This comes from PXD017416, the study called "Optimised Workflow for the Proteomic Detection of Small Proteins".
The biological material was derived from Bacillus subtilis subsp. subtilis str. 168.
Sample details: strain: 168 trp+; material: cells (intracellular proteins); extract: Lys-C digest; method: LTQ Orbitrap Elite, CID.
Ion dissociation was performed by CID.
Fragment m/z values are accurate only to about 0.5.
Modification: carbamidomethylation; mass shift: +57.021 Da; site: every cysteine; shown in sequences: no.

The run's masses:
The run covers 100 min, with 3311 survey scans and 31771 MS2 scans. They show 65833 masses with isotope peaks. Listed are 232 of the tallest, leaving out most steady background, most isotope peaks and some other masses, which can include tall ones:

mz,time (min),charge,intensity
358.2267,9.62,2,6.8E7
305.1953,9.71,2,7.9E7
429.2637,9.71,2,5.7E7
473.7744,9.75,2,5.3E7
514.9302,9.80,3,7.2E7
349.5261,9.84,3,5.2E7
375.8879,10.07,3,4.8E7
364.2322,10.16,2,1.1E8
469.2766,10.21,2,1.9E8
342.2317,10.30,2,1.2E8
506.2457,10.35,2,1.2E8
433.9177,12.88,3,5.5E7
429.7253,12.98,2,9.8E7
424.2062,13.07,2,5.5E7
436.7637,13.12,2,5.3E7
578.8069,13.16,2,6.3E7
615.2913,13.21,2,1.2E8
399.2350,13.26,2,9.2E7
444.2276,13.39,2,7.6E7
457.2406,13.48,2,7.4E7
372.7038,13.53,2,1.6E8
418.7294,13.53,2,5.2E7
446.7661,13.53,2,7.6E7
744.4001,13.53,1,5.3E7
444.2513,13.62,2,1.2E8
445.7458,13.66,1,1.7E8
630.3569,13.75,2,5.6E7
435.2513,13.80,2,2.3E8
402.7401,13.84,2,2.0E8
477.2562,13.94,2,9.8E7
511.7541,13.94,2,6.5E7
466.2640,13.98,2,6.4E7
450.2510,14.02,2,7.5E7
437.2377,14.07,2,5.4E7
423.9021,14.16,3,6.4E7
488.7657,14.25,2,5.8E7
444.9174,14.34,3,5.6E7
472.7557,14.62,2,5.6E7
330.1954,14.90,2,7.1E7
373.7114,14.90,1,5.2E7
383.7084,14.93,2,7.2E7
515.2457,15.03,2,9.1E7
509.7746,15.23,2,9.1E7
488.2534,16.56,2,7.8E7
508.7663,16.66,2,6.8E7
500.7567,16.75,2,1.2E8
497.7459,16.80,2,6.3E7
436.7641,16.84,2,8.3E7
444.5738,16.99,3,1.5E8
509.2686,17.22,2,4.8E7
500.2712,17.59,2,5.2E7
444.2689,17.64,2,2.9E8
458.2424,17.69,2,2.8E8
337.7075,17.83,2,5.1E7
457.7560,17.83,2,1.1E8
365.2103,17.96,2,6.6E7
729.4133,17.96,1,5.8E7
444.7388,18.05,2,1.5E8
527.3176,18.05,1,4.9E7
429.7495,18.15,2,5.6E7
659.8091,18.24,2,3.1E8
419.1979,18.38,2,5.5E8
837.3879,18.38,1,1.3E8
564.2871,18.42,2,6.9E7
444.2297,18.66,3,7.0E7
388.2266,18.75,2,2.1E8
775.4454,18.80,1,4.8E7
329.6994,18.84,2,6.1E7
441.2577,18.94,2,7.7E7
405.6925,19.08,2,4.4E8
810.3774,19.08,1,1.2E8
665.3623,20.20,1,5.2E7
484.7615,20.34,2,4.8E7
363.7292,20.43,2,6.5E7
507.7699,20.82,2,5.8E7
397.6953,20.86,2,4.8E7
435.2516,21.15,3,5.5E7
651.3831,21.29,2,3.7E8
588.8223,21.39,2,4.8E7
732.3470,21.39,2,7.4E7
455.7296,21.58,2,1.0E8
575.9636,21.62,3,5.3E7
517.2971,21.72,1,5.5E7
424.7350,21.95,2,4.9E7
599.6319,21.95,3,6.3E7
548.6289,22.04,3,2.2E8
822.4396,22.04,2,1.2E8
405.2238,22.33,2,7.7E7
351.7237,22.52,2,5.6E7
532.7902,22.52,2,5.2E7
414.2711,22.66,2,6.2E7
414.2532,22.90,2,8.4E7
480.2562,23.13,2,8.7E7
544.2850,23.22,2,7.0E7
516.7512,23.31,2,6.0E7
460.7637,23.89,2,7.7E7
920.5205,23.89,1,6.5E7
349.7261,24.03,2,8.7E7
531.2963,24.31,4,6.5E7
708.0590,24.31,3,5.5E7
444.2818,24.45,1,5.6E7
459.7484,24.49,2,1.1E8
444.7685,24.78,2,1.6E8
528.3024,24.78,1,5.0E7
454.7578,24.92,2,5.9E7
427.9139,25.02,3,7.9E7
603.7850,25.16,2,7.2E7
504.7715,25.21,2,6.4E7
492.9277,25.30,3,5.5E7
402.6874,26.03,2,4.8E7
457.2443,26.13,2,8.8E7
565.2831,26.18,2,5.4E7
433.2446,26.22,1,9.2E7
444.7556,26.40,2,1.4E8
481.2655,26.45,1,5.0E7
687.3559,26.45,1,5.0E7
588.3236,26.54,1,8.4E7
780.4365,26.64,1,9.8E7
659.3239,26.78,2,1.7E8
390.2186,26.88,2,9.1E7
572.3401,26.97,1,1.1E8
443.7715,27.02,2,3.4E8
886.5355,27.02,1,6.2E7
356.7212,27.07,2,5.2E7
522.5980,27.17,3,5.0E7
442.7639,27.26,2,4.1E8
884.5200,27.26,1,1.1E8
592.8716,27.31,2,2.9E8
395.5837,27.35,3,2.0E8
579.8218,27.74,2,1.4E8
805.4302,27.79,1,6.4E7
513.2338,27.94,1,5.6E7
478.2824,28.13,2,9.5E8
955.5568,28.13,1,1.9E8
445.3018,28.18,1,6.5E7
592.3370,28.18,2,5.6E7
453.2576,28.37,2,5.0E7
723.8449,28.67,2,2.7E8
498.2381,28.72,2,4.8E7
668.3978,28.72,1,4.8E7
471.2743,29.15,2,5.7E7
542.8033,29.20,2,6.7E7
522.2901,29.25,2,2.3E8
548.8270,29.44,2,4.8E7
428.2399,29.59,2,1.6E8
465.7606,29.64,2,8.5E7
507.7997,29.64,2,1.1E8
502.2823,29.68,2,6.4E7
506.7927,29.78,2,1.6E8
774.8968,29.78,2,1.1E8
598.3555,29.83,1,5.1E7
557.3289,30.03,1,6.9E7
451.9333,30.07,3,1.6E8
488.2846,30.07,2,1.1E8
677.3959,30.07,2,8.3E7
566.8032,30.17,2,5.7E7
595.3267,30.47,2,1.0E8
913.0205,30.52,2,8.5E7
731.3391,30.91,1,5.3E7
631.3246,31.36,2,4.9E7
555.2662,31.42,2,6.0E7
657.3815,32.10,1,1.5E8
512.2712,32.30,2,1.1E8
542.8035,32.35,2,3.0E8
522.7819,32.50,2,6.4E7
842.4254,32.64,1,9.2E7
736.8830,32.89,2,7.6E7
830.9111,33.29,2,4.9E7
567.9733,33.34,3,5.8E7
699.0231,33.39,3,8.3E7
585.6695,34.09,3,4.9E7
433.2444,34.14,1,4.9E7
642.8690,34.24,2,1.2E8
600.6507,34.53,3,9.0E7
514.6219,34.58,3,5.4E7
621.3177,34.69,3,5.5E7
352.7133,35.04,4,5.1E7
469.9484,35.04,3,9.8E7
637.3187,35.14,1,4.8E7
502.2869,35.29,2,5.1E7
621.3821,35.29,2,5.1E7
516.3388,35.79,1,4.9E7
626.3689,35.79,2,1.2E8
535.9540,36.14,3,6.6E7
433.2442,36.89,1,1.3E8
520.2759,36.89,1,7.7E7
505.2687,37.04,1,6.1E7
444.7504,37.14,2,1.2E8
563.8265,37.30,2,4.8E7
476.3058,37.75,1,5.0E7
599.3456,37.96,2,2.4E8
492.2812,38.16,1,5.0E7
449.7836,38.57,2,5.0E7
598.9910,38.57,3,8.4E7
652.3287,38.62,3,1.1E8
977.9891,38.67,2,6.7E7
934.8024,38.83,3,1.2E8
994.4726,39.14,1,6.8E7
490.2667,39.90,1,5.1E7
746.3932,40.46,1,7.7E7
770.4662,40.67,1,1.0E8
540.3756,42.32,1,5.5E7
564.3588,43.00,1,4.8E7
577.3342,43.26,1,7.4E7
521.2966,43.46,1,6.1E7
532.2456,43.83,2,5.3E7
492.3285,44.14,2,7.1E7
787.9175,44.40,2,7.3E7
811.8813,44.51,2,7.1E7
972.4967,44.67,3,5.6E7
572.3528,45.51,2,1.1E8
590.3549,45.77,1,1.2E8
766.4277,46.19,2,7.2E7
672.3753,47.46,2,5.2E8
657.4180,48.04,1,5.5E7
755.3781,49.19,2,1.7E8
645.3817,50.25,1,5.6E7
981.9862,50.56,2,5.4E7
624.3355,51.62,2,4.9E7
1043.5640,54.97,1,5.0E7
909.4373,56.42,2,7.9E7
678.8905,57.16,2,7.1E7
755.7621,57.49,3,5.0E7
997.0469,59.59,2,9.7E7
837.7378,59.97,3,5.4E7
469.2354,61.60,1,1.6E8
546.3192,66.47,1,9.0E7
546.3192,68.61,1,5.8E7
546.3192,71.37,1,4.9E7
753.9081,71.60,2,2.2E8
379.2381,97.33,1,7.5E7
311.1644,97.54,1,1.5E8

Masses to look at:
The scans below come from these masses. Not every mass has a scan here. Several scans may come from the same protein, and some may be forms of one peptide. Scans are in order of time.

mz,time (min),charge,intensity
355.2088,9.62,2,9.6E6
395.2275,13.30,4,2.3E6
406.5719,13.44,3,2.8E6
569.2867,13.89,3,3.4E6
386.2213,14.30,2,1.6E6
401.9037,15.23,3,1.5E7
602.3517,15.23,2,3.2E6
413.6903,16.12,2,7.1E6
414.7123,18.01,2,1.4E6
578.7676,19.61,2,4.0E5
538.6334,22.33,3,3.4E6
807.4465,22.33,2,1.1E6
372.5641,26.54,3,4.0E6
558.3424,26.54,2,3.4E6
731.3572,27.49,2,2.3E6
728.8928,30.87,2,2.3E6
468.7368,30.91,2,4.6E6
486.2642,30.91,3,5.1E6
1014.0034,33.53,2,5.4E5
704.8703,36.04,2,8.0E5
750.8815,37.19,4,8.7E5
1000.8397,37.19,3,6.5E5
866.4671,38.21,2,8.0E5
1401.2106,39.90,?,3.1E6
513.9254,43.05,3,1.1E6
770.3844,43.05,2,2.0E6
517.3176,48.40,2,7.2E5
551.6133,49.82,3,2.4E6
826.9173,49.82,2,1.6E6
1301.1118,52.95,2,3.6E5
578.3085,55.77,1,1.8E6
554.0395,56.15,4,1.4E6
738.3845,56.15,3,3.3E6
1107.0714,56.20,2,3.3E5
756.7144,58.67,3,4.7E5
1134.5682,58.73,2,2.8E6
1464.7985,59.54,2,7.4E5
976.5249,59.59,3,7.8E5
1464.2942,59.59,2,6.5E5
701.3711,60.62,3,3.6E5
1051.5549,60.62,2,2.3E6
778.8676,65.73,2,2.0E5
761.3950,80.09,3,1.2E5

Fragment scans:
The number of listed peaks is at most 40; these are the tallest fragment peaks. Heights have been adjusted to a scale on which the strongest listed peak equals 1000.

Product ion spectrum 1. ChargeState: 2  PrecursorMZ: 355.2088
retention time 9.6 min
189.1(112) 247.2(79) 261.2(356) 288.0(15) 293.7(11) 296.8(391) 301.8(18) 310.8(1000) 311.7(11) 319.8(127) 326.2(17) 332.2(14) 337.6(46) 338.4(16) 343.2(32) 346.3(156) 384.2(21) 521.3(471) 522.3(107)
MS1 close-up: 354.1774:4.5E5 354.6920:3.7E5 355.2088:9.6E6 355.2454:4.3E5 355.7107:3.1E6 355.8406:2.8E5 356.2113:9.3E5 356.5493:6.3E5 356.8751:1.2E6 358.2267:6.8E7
Matched peaks: 189.1 is y2 +VA | 326.2 is y3 +H | 384.2 is b4 | 521.3 is b5 +H | 261.2 is b5 2+ | 310.8 is b6 2+ +V | 346.3 is p-H2O 2+ | 522.3 is b5 13C
Best candidate: GRGLHVA
ID confidence: 0.95
Alternatives: none
Source protein: Aspartate-semialdehyde dehydrogenase (asd, Q04797)

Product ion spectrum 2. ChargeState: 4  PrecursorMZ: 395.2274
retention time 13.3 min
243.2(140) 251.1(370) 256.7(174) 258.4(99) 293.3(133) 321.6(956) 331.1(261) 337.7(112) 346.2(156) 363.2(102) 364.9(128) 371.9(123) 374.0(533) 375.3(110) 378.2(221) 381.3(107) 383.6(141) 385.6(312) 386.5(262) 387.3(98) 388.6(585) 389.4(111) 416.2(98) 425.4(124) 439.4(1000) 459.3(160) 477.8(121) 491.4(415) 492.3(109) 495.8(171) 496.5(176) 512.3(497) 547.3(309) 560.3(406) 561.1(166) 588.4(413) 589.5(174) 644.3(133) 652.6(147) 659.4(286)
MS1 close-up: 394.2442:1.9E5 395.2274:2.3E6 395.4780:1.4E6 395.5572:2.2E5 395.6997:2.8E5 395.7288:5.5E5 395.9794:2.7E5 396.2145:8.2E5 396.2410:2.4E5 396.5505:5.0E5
Matched peaks: 346.2 is y3 +AQK | 459.3 is y4 +I | 588.4 is y5 +E | 547.3 is y9 2+ | 243.2 is b4 2+ | 439.4 is b7 2+ +RHV | 495.8 is b8 2+ +I | 560.3 is b9 2+ +E | 374.0 is b9 3+ | 652.6 is b11 2+ +IA | 589.5 is y5 13C
Best candidate: RVNDRHVIEIAQK
ID confidence: 0.99
Alternatives: none
Source protein: 1-(5-phosphoribosyl)-5-[(5-phosphoribosylamino)methylideneamino] imidazole-4-carboxamide isomerase (hisA, O35006)

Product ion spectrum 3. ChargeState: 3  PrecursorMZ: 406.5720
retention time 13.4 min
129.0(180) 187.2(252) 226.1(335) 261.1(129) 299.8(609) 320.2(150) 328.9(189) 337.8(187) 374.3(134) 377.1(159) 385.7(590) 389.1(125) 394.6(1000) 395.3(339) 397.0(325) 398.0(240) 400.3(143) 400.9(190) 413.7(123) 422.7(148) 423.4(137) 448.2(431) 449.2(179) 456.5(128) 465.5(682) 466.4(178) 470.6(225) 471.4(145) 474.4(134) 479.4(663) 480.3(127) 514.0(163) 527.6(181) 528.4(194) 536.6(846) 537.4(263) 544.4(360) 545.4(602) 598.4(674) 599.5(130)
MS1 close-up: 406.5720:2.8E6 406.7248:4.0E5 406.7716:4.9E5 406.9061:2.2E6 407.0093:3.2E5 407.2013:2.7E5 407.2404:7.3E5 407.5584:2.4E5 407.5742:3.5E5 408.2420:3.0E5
Matched peaks: 261.1 is y2 +NK | 374.3 is y3 +I | 544.4 is y5 +GL | 385.7 is y7 2+ +PE | 320.2 is b2 +RY | 448.2 is b3 +K | 545.4 is b4 +P | 422.7 is b7 2+ +EGL | 479.4 is b8 2+ +I | 536.6 is b9 2+ +N | 400.9 is p-H2O 3+ | 449.2 is b3 13C
Best candidate: RYKPEGLINK
ID confidence: 0.99
Alternatives: none
Source protein: Probable chaperone CsaA (csaA, P37584)

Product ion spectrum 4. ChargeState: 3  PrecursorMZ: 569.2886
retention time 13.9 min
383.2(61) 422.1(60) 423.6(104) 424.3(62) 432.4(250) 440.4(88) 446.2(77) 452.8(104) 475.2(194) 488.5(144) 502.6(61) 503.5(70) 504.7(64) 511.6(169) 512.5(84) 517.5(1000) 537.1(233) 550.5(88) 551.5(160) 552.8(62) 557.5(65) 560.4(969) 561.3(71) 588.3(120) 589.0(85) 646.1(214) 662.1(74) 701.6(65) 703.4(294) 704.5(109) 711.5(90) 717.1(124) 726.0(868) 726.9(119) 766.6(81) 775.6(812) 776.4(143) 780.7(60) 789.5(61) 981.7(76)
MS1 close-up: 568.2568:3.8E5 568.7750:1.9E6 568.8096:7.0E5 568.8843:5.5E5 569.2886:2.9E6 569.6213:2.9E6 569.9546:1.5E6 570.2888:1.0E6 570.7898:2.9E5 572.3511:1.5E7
Matched peaks: 475.2 is y4 | 703.4 is y6 +EV | 588.3 is y10 2+ | 646.1 is y11 2+ +D | 726.0 is y12 2+ +C | 775.6 is y13 2+ +V | 517.5 is y13 3+ | 550.5 is y14 3+ +V | 424.3 is b7 2+ | 452.8 is b8 2+ +G | 766.6 is y13-H2O 2+ | 704.5 is y6 13C
Best candidate: GVVCDRCGVEVTRAK
ID confidence: 0.99
Alternatives: none
Source protein: DNA-directed RNA polymerase subunit beta' (rpoC, P37871)

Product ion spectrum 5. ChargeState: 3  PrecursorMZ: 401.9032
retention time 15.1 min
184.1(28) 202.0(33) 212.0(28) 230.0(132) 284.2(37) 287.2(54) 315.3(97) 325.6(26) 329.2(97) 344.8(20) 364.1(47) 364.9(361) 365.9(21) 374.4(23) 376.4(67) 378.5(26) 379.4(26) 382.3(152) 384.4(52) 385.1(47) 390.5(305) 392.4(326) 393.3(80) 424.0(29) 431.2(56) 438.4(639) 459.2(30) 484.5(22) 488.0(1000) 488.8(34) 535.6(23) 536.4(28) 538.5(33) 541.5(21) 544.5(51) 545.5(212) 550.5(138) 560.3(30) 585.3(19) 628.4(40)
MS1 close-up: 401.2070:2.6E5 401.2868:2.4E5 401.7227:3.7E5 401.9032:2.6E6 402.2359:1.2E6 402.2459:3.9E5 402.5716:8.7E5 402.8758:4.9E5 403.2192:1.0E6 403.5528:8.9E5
Matched peaks: 315.3 is y5 2+ | 364.9 is y6 2+ +V | 438.4 is y7 2+ +F | 488.0 is y8 2+ +V | 545.5 is y9 2+ +D | 230.0 is b2 +ND | 329.2 is b3 +V | 459.2 is b4-NH3
Best candidate: NDVFVGRIRK
ID confidence: 0.99
Alternatives: none
Source protein: Aspartate-semialdehyde dehydrogenase (asd, Q04797)

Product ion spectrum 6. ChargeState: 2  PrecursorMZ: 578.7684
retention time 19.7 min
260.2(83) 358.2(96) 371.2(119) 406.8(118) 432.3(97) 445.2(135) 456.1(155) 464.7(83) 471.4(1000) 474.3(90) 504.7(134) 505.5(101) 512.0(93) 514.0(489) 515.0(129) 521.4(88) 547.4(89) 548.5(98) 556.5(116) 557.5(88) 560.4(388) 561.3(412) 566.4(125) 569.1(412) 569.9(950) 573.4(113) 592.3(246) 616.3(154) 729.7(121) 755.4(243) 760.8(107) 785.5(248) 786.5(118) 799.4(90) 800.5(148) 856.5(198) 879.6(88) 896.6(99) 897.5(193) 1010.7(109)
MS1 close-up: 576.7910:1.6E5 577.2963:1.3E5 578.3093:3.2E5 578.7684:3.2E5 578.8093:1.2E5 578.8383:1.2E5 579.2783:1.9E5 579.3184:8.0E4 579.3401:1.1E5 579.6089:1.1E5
Matched peaks: 358.2 is y3 +NPK | 445.2 is y4 +S | 592.3 is y5 +F | 755.4 is y6 +Y | 856.5 is y7 +T | 799.4 is b7 | 569.9 is p-H2O 2+
Best candidate: GNETYFSNPK
ID confidence: 0.99
Alternatives: none
Source protein: Ribose import ATP-binding protein RbsA (rbsA, P36947)

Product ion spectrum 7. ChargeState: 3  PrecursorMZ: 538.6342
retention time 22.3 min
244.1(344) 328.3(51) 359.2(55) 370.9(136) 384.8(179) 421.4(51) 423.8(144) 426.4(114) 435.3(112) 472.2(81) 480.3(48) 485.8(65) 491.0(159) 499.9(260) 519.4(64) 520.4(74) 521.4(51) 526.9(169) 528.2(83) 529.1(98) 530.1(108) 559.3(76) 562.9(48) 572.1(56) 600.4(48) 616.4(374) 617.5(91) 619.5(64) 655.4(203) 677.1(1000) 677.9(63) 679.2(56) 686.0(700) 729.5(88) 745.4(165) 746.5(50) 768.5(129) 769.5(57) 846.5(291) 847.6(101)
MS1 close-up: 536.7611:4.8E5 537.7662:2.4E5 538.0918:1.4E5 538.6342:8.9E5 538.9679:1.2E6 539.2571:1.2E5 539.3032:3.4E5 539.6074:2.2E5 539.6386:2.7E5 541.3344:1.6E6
Matched peaks: 244.1 is y2 +PK | 359.2 is y3 +D | 472.2 is y4 +I | 559.3 is y5 +S | 616.4 is y6 +G | 745.4 is y7 +E | 846.5 is y8 +T | 423.8 is y8 2+ | 480.3 is y9 2+ +L | 530.1 is y10 2+ +V | 655.4 is b6 | 328.3 is b6 2+ | 768.5 is b7 +L | 384.8 is b7 2+ | 435.3 is b8 2+ +T | 499.9 is b9 2+ +E | 528.2 is b10 2+ +G | 572.1 is b11 2+ +S | 686.0 is b13 2+ +ID | 426.4 is b8-H2O 2+ | 491.0 is b9-H2O 2+ | 519.4 is b10-H2O 2+ | 562.9 is b11-H2O 2+ | 619.5 is b12-H2O 2+ | 677.1 is b13-H2O 2+ | 617.5 is y6 13C | 746.5 is y7 13C | 769.5 is b7 13C | 847.6 is y8 13C
Best candidate: ITRGQVLTEGSIDPK
ID confidence: 0.99
Alternatives: none
Source protein: DNA-directed RNA polymerase subunit beta' (rpoC, P37871)

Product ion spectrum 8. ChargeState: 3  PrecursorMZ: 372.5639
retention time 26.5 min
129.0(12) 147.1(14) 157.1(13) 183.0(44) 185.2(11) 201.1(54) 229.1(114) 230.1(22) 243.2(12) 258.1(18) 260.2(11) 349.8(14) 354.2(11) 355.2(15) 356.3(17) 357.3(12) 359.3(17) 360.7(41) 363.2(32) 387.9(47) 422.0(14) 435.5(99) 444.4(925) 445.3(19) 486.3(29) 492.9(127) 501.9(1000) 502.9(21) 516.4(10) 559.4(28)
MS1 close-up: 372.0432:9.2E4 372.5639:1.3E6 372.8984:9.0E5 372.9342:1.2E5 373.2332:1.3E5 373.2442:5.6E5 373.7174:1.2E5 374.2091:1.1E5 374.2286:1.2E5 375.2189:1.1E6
Matched peaks: 387.9 is y7 2+ | 444.4 is y8 2+ +I | 501.9 is y9 2+ +D | 229.1 is b2 +LD | 492.9 is y9-H2O 2+ | 201.1 is a2 | 435.5 is y8-H2O 2+ or b8 2+
Best candidate: LDIRTGTIVK
ID confidence: 0.99
Alternatives: none
Source protein: Probable chaperone CsaA (csaA, P37584)

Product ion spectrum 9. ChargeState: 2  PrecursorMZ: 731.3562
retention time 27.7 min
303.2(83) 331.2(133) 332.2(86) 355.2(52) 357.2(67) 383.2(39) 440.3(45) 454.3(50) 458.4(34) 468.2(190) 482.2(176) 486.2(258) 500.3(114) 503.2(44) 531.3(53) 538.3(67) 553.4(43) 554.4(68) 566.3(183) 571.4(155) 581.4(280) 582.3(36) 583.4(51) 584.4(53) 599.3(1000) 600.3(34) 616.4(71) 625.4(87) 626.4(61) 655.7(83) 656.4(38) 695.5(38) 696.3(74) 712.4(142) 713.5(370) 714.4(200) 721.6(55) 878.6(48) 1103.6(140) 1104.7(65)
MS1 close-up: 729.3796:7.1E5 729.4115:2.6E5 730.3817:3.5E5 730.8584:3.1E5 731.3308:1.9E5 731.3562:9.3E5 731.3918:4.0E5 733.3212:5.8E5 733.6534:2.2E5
Matched peaks: no ion series assigned
Best candidate: unassigned

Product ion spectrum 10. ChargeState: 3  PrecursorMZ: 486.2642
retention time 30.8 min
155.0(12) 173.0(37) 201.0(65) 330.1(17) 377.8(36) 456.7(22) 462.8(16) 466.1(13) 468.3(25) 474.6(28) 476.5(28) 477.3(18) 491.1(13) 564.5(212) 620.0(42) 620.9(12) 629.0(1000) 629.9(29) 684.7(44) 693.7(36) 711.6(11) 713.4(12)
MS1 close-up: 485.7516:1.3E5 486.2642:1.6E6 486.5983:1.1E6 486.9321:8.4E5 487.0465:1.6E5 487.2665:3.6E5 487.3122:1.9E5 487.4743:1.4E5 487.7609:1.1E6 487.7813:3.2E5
Matched peaks: 377.8 is y7 2+ | 564.5 is y10 2+ +FPE | 629.0 is y11 2+ +E | 693.7 is y12 2+ +E | 201.0 is b2 +AE | 330.1 is b3 +E | 620.0 is y11-H2O 2+ | 173.0 is a2
Best candidate: AEEFPEARVPAIK
ID confidence: 0.99
Alternatives: none
Source protein: Probable chaperone CsaA (csaA, P37584)

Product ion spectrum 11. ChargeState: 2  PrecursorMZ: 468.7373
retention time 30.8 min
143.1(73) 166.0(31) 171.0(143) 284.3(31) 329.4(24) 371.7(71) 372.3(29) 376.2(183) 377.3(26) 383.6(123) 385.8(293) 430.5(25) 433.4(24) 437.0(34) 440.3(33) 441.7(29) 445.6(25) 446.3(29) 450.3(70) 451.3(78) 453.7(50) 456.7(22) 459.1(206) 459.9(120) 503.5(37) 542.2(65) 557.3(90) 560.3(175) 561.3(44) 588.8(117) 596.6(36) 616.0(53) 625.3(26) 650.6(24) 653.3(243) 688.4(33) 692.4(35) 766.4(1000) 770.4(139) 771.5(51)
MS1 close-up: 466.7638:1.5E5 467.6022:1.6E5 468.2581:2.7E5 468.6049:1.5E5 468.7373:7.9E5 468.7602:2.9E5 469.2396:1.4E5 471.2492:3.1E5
Matched peaks: 653.3 is y5 | 766.4 is y6 +I | 383.6 is y6 2+ | 433.4 is y7 2+ +V | 171.0 is b2 +AV | 284.3 is b3 +I | 143.1 is a2
Best candidate: AVIDDFEK
ID confidence: 0.85
Alternatives: none
Source protein: Probable chaperone CsaA (csaA, P37584)

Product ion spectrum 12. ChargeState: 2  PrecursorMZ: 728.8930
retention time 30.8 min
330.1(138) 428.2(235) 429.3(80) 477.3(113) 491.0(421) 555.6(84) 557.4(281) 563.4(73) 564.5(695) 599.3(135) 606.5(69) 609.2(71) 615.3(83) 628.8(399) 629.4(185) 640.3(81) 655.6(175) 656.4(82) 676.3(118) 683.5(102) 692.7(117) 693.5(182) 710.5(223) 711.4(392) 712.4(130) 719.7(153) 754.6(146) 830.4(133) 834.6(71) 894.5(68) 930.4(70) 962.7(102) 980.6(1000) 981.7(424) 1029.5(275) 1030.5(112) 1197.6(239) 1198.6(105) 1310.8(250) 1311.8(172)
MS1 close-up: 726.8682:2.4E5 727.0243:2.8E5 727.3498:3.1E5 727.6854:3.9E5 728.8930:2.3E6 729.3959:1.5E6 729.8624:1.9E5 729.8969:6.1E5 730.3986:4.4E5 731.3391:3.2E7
Same neutral mass as scan 10, in a different charge state and at about the same time. Shared peaks include that scan's b3, y10 2+, y11 2+ and y12 2+.
Matched peaks: 428.2 is y4 | 683.5 is y6 +RV | 754.6 is y7 +A | 980.6 is y9 +PE | 491.0 is y9 2+ | 564.5 is y10 2+ +F | 628.8 is y11 2+ +E | 693.5 is y12 2+ +E | 330.1 is b3 +AEE | 477.3 is b4 +F | 930.4 is b8 | 1029.5 is b9 +V | 1197.6 is b11 +PA | 599.3 is b11 2+ | 1310.8 is b12 +I | 962.7 is y9-H2O | 429.3 is y4 13C | 981.7 is y9 13C | 1030.5 is b9 13C | 1198.6 is b11 13C | 1311.8 is b12 13C
Best candidate: AEEFPEARVPAIK
ID confidence: 0.99
Alternatives: none
Source protein: Probable chaperone CsaA (csaA, P37584)

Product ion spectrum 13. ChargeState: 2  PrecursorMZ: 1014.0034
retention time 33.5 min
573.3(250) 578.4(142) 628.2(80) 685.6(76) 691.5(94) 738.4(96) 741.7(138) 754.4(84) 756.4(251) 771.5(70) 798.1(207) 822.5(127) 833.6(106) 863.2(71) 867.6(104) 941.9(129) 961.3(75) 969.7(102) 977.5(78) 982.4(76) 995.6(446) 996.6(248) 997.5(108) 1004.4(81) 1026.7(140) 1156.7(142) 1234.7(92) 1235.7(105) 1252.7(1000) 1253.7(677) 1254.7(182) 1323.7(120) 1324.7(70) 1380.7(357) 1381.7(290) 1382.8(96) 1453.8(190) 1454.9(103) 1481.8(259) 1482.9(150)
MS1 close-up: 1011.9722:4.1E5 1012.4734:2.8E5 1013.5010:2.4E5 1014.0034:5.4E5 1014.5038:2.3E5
Matched peaks: 578.4 is y5 | 691.5 is y6 +I | 822.5 is y7 +M | 969.7 is y8 +F | 1026.7 is y9 +G | 1252.7 is y11 +PE | 1323.7 is y12 +A | 1380.7 is y13 +G | 1481.8 is y14 +T | 741.7 is y14 2+ | 798.1 is y15 2+ +L | 833.6 is y16 2+ +A | 1234.7 is y11-H2O | 1235.7 is y11-NH3 | 628.2 is b7-H2O | 685.6 is b8-H2O | 756.4 is b9-H2O | 982.4 is b11-H2O | 1004.4 is p-H2O 2+ | 1253.7 is y11 13C | 1324.7 is y12 13C | 1381.7 is y13 13C | 1482.9 is y14 13C
Best candidate: GSSEALTGAPEGFMISSRTK picked at isotope +1
ID confidence: 0.99
Alternatives: none
Source protein: Uncharacterized ABC transporter extracellular-binding protein YurO (yurO, O32156)

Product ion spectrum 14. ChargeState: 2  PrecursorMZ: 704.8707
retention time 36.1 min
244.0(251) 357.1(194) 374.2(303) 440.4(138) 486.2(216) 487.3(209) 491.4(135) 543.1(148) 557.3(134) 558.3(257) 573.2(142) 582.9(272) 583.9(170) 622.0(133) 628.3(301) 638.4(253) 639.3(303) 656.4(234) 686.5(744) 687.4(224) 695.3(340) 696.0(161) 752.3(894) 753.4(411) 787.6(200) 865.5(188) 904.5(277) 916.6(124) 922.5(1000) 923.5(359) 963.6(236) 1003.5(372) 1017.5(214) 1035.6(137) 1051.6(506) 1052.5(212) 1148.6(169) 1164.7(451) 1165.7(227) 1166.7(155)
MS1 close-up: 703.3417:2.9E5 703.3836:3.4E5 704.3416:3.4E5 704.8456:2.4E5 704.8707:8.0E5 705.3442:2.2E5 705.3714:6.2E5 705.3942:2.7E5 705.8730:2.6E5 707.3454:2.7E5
Matched peaks: 374.2 is y3 +LNK | 487.3 is y4 +I | 558.3 is y5 +A | 686.5 is y6 +Q | 787.6 is y7 +T | 916.6 is y8 +Q[Deamidated] | 1003.5 is y9 +S | 922.5 is b8 | 1035.6 is b9 +I | 1148.6 is b10 +L | 244.0 is y2-NH3 | 904.5 is b8-H2O | 1017.5 is b9-H2O | 696.0 is p-H2O 2+ | 687.4 is y6 13C | 923.5 is b8 13C
Best candidate: ELYSQ[Deamidated]TQAILNK
ID confidence: 0.98
Alternatives: none
Source protein: Aspartate-semialdehyde dehydrogenase (asd, Q04797)

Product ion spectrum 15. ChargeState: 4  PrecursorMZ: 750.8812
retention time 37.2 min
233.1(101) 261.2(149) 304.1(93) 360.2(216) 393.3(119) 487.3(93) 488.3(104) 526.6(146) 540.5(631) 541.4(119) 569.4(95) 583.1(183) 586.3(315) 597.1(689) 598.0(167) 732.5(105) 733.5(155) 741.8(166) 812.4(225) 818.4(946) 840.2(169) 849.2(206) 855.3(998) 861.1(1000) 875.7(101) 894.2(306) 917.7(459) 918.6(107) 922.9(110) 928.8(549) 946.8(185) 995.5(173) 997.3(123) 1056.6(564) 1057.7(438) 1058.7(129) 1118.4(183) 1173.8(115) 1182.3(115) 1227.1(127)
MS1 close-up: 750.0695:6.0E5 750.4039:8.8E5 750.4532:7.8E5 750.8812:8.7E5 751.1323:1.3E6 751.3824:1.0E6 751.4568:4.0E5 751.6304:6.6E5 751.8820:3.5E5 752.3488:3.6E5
Matched peaks: 840.2 is y15 2+ | 875.7 is y16 2+ +A | 997.3 is y18 2+ +EN | 741.8 is y20 3+ +TE | 1227.1 is y23 2+ +GTA | 818.4 is y23 3+ | 861.1 is y24 3+ +Q | 894.2 is y25 3+ +V | 917.7 is y26 3+ +A | 569.4 is b11 2+ | 928.8 is b26 3+ | 233.1 is b2-H2O | 304.1 is b3-H2O | 393.3 is a4 | 946.8 is b18 2+ or y27 3+
Best candidate: YSAVQGTATEENATAIQREAVQHIVDAK
ID confidence: 0.90
Alternatives: none
Source protein: Uncharacterized ABC transporter extracellular-binding protein YurO (yurO, O32156)

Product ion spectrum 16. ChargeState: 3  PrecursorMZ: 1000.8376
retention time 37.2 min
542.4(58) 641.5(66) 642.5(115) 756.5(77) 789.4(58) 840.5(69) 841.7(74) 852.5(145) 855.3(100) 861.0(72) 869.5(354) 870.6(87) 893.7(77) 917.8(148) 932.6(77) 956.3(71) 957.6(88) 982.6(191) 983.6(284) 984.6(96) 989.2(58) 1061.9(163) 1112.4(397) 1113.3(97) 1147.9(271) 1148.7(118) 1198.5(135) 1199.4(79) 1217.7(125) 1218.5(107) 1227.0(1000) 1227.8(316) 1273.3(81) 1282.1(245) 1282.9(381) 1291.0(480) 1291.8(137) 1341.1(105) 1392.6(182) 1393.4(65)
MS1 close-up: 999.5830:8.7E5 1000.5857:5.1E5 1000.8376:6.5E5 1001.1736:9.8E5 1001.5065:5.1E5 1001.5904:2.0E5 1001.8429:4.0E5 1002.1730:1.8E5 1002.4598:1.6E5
The same neutral mass as scan 15, in a different charge state and at about the same time. Shared peaks include that scan's y23 2+, y24 3+ and y26 3+.
Matched peaks: 789.4 is y14 2+ | 932.6 is y17 2+ +NAT | 1061.9 is y19 2+ +EE | 1112.4 is y20 2+ +T | 1147.9 is y21 2+ +A | 1198.5 is y22 2+ +T | 1227.0 is y23 2+ +G | 1291.0 is y24 2+ +Q | 861.0 is y24 3+ | 917.8 is y26 3+ +AV | 1392.6 is b26 2+ | 1217.7 is y23-H2O 2+ | 1282.1 is y24-NH3 2+ or y24-H2O 2+
Best candidate: YSAVQGTATEENATAIQREAVQHIVDAK
ID confidence: 0.90
Alternatives: none
Source protein: Uncharacterized ABC transporter extracellular-binding protein YurO (yurO, O32156)

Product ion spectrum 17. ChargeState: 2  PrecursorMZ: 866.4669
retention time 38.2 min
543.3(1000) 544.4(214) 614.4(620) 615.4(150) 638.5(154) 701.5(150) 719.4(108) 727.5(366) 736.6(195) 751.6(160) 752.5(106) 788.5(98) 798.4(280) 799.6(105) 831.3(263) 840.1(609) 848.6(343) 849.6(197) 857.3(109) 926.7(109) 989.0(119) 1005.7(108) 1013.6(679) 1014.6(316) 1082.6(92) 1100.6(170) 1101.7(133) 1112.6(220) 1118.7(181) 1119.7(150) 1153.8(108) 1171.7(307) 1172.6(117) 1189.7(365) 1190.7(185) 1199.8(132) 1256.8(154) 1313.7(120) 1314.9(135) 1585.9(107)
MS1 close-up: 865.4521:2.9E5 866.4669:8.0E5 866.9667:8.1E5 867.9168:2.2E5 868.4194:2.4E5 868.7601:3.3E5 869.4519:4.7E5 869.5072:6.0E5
Matched peaks: 543.3 is y5 | 614.4 is y6 +A | 727.5 is y7 +L | 798.4 is y8 +A | 926.7 is y9 +Q | 1013.6 is y10 +S | 1112.6 is y11 +V | 1199.8 is y12 +S | 1256.8 is y13 +G | 1313.7 is y14 +G | 736.6 is y16 2+ +SA | 719.4 is b8 | 1118.7 is b12 | 1189.7 is b13 +A | 1585.9 is b17 | 701.5 is b8-H2O | 788.5 is b9-H2O | 1100.6 is b12-H2O | 1171.7 is b13-H2O | 544.4 is y5 13C | 615.4 is y6 13C | 799.6 is y8 13C | 1014.6 is y10 13C | 1101.7 is b12-H2O 13C | 1119.7 is b12 13C | 1190.7 is b13 13C
Best candidate: LFSAGGSVSQALAPEAVK
ID confidence: 0.99
Alternatives: none
Source protein: Aspartate-semialdehyde dehydrogenase (asd, Q04797)

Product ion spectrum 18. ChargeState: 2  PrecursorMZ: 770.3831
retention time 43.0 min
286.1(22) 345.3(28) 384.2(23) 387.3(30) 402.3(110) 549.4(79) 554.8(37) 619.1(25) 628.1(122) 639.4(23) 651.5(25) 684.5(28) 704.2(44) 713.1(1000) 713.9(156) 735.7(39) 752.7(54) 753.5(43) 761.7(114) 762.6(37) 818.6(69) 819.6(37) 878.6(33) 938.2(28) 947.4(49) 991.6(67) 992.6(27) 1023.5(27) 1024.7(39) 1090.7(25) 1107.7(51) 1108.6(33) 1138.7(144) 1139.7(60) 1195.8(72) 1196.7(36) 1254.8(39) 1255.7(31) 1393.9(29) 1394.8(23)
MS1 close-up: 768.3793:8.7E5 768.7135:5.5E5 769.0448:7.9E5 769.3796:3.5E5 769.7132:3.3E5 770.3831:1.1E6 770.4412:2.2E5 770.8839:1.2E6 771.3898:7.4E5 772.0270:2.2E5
Matched peaks: 345.3 is y3 +PTK | 402.3 is y4 +G | 549.4 is y5 +F | 818.6 is y7 +RI | 1107.7 is y9 +CE | 1254.8 is y10 +F | 628.1 is y10 2+ | 684.5 is y11 2+ +L | 713.1 is y12 2+ +G | 286.1 is b3 +DGL | 878.6 is b7 | 991.6 is b8 +I | 1138.7 is b9 +F | 1195.8 is b10 +G | 1393.9 is b12 +PT | 1090.7 is y9-NH3 | 761.7 is p-H2O 2+ | 819.6 is y7 13C | 992.6 is b8 13C | 1108.6 is y9 13C | 1139.7 is b9 13C | 1196.7 is b10 13C | 1255.7 is y10 13C | 1394.8 is b12 13C
Best candidate: DGLFCERIFGPTK
ID confidence: 0.99
Alternatives: none
Source protein: DNA-directed RNA polymerase subunit beta' (rpoC, P37871)

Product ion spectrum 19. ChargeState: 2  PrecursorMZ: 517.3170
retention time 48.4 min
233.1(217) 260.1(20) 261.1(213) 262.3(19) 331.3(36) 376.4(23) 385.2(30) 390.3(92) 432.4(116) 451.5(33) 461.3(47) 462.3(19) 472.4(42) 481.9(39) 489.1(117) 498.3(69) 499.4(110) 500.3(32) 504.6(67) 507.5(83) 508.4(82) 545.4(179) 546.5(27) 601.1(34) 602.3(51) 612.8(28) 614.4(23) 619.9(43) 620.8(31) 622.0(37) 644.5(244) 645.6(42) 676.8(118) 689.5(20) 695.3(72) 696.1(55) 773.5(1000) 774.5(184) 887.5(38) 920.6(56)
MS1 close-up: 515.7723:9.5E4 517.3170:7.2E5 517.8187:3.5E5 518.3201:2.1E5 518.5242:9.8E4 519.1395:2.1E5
Matched peaks: 260.1 is y2 +LK | 331.3 is y3 +A | 432.4 is y4 +T | 545.4 is y5 +I | 644.5 is y6 +V | 773.5 is y7 +E | 920.6 is y8 +F | 261.1 is b2 +LF | 390.3 is b3 +E | 602.3 is b5 +VI | 774.5 is b7 +TA | 887.5 is b8 +L | 233.1 is a2 | 546.5 is y5 13C | 645.6 is y6 13C
Best candidate: LFEVITALK
ID confidence: 0.99
Alternatives: none
Source protein: Ribose import ATP-binding protein RbsA (rbsA, P36947)

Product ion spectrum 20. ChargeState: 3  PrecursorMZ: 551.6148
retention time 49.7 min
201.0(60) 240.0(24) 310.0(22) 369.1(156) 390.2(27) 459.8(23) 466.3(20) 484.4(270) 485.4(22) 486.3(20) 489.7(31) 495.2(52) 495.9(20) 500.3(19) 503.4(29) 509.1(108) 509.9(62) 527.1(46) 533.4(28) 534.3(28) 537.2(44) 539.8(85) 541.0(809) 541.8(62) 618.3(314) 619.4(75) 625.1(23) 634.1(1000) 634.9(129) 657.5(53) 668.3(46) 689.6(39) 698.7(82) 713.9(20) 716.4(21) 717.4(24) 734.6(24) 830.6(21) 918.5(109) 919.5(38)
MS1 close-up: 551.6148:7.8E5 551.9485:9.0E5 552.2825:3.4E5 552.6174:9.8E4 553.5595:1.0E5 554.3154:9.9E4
Matched peaks: 390.2 is y4 | 503.4 is y5 +L | 618.3 is y6 +D | 717.4 is y7 +V | 830.6 is y8 +L | 484.4 is y9 2+ +H | 541.0 is y10 2+ +I | 634.1 is y11 2+ +W | 698.7 is y12 2+ +E | 369.1 is b4-H2O | 668.3 is b6-H2O | 918.5 is b8-H2O | 619.4 is y6 13C | 919.5 is b8-H2O 13C
Best candidate: EGAEWIHLVDLDGAK
ID confidence: 0.99
Alternatives: none
Source protein: 1-(5-phosphoribosyl)-5-[(5-phosphoribosylamino)methylideneamino] imidazole-4-carboxamide isomerase (hisA, O35006)

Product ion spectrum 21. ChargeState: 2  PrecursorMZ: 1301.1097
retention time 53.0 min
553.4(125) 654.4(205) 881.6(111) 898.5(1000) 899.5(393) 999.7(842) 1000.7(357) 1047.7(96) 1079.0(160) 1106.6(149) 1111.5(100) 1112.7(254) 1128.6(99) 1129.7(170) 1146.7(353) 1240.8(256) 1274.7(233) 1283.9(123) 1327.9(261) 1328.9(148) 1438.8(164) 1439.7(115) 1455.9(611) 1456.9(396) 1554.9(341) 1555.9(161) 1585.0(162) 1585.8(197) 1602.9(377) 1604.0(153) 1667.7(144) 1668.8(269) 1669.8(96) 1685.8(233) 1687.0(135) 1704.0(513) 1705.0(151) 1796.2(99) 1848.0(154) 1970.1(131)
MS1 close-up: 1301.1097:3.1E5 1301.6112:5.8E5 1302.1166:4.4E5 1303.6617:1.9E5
Matched peaks: 553.4 is y4 | 654.4 is y5 +T | 898.5 is y7 +PF | 999.7 is y8 +T | 1112.7 is y9 +I | 1240.8 is y10 +Q | 1327.9 is y11 +S | 1455.9 is y12 +Q | 1554.9 is y13 +V | 1667.7 is y14 +L | 1796.2 is y15 +Q | 1970.1 is y17 +SS | 1079.0 is y18 2+ +W | 1047.7 is b9 | 1146.7 is b10 +V | 1274.7 is b11 +Q | 1602.9 is b14 +SQI | 1704.0 is b15 +T | 881.6 is y7-NH3 | 1438.8 is y12-NH3 | 1128.6 is b10-H2O | 1129.7 is b10-NH3 | 1585.0 is b14-H2O | 1585.8 is b14-NH3 | 1685.8 is b15-H2O | 899.5 is y7 13C | 1000.7 is y8 13C | 1328.9 is y11 13C | 1439.7 is y12-NH3 13C | 1456.9 is y12 13C | 1555.9 is y13 13C | 1604.0 is b14 13C | 1705.0 is b15 13C
Best candidate: NDTDWSSQLVQSQITPFTYENK
ID confidence: 0.99
Alternatives: none
Source protein: Uncharacterized ABC transporter extracellular-binding protein YurO (yurO, O32156)

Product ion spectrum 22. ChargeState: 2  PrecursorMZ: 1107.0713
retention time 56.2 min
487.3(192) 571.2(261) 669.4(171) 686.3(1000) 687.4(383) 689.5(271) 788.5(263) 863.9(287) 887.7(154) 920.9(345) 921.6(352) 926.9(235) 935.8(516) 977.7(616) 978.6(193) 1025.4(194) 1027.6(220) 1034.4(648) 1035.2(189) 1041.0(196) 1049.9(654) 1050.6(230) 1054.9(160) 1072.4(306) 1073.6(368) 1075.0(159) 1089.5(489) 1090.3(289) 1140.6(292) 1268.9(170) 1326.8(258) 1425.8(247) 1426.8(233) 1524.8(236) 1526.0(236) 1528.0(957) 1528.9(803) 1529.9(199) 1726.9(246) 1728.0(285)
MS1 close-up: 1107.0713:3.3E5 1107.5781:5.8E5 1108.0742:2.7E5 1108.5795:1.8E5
Matched peaks: 487.3 is y4 | 689.5 is y6 +SD | 788.5 is y7 +V | 887.7 is y8 +V | 1073.6 is y9 +W | 1528.0 is y13 | 935.8 is y16 2+ +RAN[Deamidated] | 1049.9 is y18 2+ +LD | 571.2 is b5 | 686.3 is b6 +N[Deamidated] | 1027.6 is b9 +GFH | 1140.6 is b10 +L | 1326.8 is b11 +W | 1425.8 is b12 +V | 1524.8 is b13 +V | 1726.9 is b15 +SD | 863.9 is b15 2+ | 977.7 is b17 2+ +NL | 1034.4 is b18 2+ +L | 669.4 is b6-NH3 | 687.4 is b6 13C | 1426.8 is b12 13C | 1526.0 is b13 13C | 1528.9 is y13 13C | 1728.0 is b15 13C
Best candidate: DLDRAN[Deamidated]GFHLWVVSDNLLK
ID confidence: 0.98
Alternatives: none
Source protein: Aspartate-semialdehyde dehydrogenase (asd, Q04797)

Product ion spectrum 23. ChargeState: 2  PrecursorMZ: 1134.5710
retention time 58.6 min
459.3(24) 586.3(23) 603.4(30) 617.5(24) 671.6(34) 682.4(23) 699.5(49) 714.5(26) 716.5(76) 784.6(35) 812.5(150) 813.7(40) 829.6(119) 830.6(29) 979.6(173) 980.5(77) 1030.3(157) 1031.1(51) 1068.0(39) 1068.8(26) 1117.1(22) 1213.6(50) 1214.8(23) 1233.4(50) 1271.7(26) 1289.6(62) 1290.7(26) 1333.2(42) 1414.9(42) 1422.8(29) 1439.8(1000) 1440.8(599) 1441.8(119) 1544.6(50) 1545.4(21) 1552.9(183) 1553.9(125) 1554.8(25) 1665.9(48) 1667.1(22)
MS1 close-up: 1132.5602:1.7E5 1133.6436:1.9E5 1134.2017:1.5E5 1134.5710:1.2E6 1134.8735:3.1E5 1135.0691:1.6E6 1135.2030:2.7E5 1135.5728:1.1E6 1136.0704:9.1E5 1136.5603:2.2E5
Matched peaks: 979.6 is y8 | 1213.6 is y10 +SF | 1439.8 is y12 +PE | 1552.9 is y13 +L | 1665.9 is y14 +I | 603.4 is b5 | 716.5 is b6 +I | 829.6 is b7 +L | 1289.6 is b11 | 1422.8 is y12-NH3 | 586.3 is b5-NH3 | 699.5 is b6-NH3 | 812.5 is b7-NH3 | 1271.7 is b11-H2O | 813.7 is b7-NH3 13C | 830.6 is b7 13C | 980.5 is y8 13C | 1214.8 is y10 13C | 1290.7 is b11 13C | 1440.8 is y12 13C | 1553.9 is y13 13C | 1667.1 is y14 13C
Best candidate: LVFNEILPESFPYMNEPTK
ID confidence: 0.90
Alternatives: none
Source protein: DNA-directed RNA polymerase subunit beta' (rpoC, P37871)

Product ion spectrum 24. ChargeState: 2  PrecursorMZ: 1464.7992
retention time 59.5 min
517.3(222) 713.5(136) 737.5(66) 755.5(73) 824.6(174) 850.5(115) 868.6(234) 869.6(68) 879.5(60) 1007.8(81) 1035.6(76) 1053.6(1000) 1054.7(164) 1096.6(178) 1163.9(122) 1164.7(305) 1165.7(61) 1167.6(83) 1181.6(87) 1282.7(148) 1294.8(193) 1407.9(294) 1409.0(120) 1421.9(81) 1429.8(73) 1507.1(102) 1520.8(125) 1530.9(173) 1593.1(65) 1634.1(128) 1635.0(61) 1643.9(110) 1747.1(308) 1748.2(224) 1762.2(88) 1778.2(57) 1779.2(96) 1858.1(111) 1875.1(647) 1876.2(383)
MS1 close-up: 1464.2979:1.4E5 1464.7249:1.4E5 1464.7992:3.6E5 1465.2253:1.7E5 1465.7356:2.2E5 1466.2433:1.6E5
Matched peaks: 517.3 is y5 | 713.5 is y7 +PV | 1053.6 is y10 +PDQ | 1181.6 is y11 +Q | 1294.8 is y12 +L | 1407.9 is y13 +L | 755.5 is b8 | 868.6 is b9 +I | 1421.9 is b15 | 1520.8 is b16 +V | 1634.1 is b17 +L | 1747.1 is b18 +L | 1875.1 is b19 +Q | 824.6 is y8-NH3 | 1035.6 is y10-H2O | 1164.7 is y11-NH3 | 737.5 is b8-H2O | 850.5 is b9-H2O | 1858.1 is b19-NH3 | 869.6 is b9 13C | 1054.7 is y10 13C | 1165.7 is y11-NH3 13C | 1409.0 is y13 13C | 1635.0 is b17 13C | 1748.2 is b18 13C | 1876.2 is b19 13C
Best candidate: SEVLVLGGIPGQGDVVLLQPDQPVPN[Deamidated]GTK picked at isotope +1
ID confidence: 0.85
Alternatives: none
Source protein: Probable chaperone CsaA (csaA, P37584)

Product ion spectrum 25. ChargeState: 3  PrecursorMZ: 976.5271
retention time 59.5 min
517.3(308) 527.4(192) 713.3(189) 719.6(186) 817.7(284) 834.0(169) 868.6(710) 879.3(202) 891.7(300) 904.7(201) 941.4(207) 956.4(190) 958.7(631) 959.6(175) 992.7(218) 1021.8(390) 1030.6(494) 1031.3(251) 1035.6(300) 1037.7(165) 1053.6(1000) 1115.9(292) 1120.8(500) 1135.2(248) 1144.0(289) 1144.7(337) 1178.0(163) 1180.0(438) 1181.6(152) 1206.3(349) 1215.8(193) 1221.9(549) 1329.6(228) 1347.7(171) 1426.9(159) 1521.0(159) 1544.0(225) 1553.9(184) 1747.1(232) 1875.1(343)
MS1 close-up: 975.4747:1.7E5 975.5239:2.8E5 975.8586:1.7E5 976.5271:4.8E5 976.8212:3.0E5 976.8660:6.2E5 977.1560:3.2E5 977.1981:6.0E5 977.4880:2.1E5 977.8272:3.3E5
Matched peaks: 517.3 is y5 | 1053.6 is y10 | 527.4 is y10 2+ | 1181.6 is y11 +Q | 1030.6 is y20 2+ | 1115.9 is y22 2+ +GI | 1144.0 is y23 2+ +G | 868.6 is b9 | 1521.0 is b16 | 817.7 is b17 2+ +L | 1747.1 is b18 +L | 1875.1 is b19 +Q | 1206.3 is b24 2+ | 1021.8 is y20-H2O 2+ | 1135.2 is y23-H2O 2+
Best candidate: SEVLVLGGIPGQGDVVLLQPDQPVPN[Deamidated]GTK
ID confidence: 0.85
Alternatives: none
Source protein: Probable chaperone CsaA (csaA, P37584)

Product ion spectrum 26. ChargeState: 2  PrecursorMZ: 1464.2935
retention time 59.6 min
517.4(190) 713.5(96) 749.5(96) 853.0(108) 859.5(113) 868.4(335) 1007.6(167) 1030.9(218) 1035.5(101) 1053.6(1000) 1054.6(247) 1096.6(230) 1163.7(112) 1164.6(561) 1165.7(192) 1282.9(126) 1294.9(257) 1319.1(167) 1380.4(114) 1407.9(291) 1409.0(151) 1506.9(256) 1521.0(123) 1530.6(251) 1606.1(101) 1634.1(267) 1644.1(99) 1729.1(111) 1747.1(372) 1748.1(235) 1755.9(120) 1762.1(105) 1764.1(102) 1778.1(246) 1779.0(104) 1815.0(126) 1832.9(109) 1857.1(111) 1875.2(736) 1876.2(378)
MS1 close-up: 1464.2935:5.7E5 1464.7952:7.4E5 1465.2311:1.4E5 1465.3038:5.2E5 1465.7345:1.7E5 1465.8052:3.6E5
Same neutral mass as scan 25, at another charge and at about the same time. The peaks in common include scan 25's b9, b16, b18, b19, y5, y10 and y20 2+.
Matched peaks: 517.4 is y5 | 713.5 is y7 +PV | 1053.6 is y10 +PDQ | 1407.9 is y13 +LLQ | 1506.9 is y14 +V | 1606.1 is y15 +V | 1778.1 is y17 +GD | 1030.9 is y20 2+ +PGQ | 868.4 is b9 | 1521.0 is b16 | 1634.1 is b17 +L | 1747.1 is b18 +L | 1875.2 is b19 +Q | 1035.5 is y10-H2O | 1163.7 is y11-H2O | 1164.6 is y11-NH3 | 1729.1 is b18-H2O | 1857.1 is b19-H2O | 1054.6 is y10 13C | 1165.7 is y11-NH3 13C | 1409.0 is y13 13C | 1748.1 is b18 13C | 1779.0 is y17 13C | 1876.2 is b19 13C
Best candidate: SEVLVLGGIPGQGDVVLLQPDQPVPN[Deamidated]GTK
ID confidence: 0.75
Alternatives: none
Source protein: Probable chaperone CsaA (csaA, P37584), if the peptide is right

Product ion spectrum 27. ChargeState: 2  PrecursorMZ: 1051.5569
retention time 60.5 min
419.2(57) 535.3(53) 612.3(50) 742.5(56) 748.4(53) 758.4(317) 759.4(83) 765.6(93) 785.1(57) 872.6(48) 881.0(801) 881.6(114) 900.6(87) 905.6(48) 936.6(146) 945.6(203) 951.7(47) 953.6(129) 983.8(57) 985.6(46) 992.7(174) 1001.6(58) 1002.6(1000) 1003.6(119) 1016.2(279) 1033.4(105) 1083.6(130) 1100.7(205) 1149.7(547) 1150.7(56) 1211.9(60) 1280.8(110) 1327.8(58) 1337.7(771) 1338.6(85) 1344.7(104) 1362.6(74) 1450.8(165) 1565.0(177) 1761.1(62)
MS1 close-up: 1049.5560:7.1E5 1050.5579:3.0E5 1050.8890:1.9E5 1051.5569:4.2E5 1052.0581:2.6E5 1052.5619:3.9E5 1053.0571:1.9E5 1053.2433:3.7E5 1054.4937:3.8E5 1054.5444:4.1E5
Matched peaks: 419.2 is y4 | 758.4 is y7 +PEI | 905.6 is y8 +F | 1002.6 is y9 +P | 1149.7 is y10 +F | 1280.8 is y11 +M | 1337.7 is y12 +G | 1450.8 is y13 +L | 1565.0 is y14 +N | 1761.1 is y16 +PV | 881.0 is y16 2+ | 945.6 is y17 2+ +E | 765.6 is b7 | 953.6 is b9 +GM | 1100.7 is b10 +F | 1344.7 is b12 +PF | 985.6 is y9-NH3 | 748.4 is b7-NH3 | 936.6 is b9-NH3 | 1083.6 is b10-NH3 | 1327.8 is b12-NH3 | 759.4 is y7 13C | 1003.6 is y9 13C | 1150.7 is y10 13C | 1338.6 is y12 13C
Best candidate: LVEPVNLGMFPFPEISGQK
ID confidence: 0.99
Alternatives: none
Source protein: Uncharacterized ABC transporter extracellular-binding protein YurO (yurO, O32156)

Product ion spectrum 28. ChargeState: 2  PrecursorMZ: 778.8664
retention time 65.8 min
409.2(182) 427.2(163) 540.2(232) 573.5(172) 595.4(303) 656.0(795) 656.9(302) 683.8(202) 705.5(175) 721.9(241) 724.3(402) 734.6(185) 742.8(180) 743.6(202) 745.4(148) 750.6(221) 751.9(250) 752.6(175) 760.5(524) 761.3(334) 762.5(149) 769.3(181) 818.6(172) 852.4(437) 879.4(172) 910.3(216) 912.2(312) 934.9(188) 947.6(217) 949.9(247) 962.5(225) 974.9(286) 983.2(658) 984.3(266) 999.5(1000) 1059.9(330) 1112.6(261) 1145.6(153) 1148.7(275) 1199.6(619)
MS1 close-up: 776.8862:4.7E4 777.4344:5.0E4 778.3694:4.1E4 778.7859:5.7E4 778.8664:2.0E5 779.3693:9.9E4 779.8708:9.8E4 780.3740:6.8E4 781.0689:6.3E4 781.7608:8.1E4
Matched peaks: 409.2 is y3 +FDK | 595.4 is y4 +W | 724.3 is y5 +E | 852.4 is y6 +Q | 999.5 is y7 +F | 1112.6 is y8 +L | 1199.6 is y9 +S | 705.5 is b6 | 962.5 is b8 +QE | 1148.7 is b9 +W | 427.2 is b4-H2O
Best candidate: DEISLFQEWFDK
ID confidence: 0.99
Alternatives: none
Source protein: Uncharacterized protein YobJ (yobJ, O34774)

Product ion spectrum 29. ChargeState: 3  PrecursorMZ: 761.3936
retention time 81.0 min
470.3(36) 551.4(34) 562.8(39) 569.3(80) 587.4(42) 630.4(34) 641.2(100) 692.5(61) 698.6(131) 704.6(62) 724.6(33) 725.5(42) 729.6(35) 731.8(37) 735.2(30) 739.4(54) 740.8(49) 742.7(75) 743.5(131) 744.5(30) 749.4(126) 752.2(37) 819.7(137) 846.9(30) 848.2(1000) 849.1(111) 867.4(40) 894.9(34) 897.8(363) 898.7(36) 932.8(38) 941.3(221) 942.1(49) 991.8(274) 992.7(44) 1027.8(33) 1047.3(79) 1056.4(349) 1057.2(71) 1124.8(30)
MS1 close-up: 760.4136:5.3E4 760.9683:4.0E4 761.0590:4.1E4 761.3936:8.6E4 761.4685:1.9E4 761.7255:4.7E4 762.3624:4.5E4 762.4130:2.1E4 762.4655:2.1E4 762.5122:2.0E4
Matched peaks: no ion series assigned
Best candidate: no reliable match

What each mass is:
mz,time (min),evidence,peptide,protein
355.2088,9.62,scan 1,GRGLHVA,asd
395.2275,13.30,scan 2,RVNDRHVIEIAQK,hisA
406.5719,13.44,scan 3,RYKPEGLINK,csaA
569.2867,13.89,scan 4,GVVCDRCGVEVTRAK,rpoC
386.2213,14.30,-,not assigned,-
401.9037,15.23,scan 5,NDVFVGRIRK,asd
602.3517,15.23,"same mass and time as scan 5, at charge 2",NDVFVGRIRK,asd
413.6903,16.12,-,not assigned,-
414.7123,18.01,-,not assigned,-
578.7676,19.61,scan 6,GNETYFSNPK,rbsA
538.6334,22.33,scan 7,ITRGQVLTEGSIDPK,rpoC
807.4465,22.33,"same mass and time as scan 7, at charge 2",ITRGQVLTEGSIDPK,rpoC
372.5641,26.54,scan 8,LDIRTGTIVK,csaA
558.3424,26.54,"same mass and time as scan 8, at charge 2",LDIRTGTIVK,csaA
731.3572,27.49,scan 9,not assigned,-
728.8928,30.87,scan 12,AEEFPEARVPAIK,csaA
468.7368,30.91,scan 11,AVIDDFEK,csaA
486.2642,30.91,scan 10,AEEFPEARVPAIK,csaA
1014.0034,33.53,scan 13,GSSEALTGAPEGFMISSRTK picked at isotope +1,yurO
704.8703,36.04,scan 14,ELYSQ[Deamidated]TQAILNK,asd
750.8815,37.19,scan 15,YSAVQGTATEENATAIQREAVQHIVDAK,yurO
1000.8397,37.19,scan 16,YSAVQGTATEENATAIQREAVQHIVDAK,yurO
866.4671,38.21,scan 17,LFSAGGSVSQALAPEAVK,asd
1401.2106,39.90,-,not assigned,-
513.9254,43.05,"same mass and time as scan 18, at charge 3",DGLFCERIFGPTK,rpoC
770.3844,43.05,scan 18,DGLFCERIFGPTK,rpoC
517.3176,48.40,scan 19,LFEVITALK,rbsA
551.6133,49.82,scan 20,EGAEWIHLVDLDGAK,hisA
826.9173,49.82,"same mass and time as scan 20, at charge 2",EGAEWIHLVDLDGAK,hisA
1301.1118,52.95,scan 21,NDTDWSSQLVQSQITPFTYENK,yurO
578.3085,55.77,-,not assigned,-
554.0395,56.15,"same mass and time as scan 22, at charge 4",DLDRAN[Deamidated]GFHLWVVSDNLLK,asd
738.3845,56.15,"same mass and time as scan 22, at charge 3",DLDRAN[Deamidated]GFHLWVVSDNLLK,asd
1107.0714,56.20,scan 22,DLDRAN[Deamidated]GFHLWVVSDNLLK,asd
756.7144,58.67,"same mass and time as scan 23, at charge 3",LVFNEILPESFPYMNEPTK,rpoC
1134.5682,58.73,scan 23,LVFNEILPESFPYMNEPTK,rpoC
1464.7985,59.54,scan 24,SEVLVLGGIPGQGDVVLLQPDQPVPN[Deamidated]GTK picked at isotope +1,csaA
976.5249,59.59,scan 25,SEVLVLGGIPGQGDVVLLQPDQPVPN[Deamidated]GTK,csaA
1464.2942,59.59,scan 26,SEVLVLGGIPGQGDVVLLQPDQPVPN[Deamidated]GTK (uncertain),"csaA, if the peptide is right"
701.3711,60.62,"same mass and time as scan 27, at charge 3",LVEPVNLGMFPFPEISGQK,yurO
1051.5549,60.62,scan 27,LVEPVNLGMFPFPEISGQK,yurO
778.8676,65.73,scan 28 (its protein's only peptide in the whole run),DEISLFQEWFDK,yobJ (rests on one peptide)
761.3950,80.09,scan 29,not assigned,-

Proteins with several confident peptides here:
- Scans 1, 5, 14, 17 and 22: 5 peptides of Aspartate-semialdehyde dehydrogenase (asd, Q04797). These scans cover residues 2-8, 71-88, 169-180 and 299-327 of its 346 residues.
- Scans 2 and 20: 2 peptides of 1-(5-phosphoribosyl)-5-[(5-phosphoribosylamino)methylideneamino] imidazole-4-carboxamide isomerase (hisA, O35006). These scans cover residues 45-59 and 63-75 of its 245 residues.
- Scans 3, 8, 10, 11, 12, 24 and 25: 5 peptides of Probable chaperone CsaA (csaA, P37584). These scans cover residues 2-32, 53-62 and 80-108 of its 110 residues. Scan 26 may belong here too.
- Scans 4, 7, 18 and 23: 4 peptides of DNA-directed RNA polymerase subunit beta' (rpoC, P37871). These scans cover residues 44-56, 72-86, 565-583 and 1018-1032 of its 1199 residues.
- Scans 6 and 19: 2 peptides of Ribose import ATP-binding protein RbsA (rbsA, P36947). These scans cover residues 63-72 and 178-186 of its 493 residues.
- Scans 13, 15, 16, 21 and 27: 4 peptides of Uncharacterized ABC transporter extracellular-binding protein YurO (yurO, O32156). These scans cover residues 118-139, 278-316 and 344-371 of its 422 residues.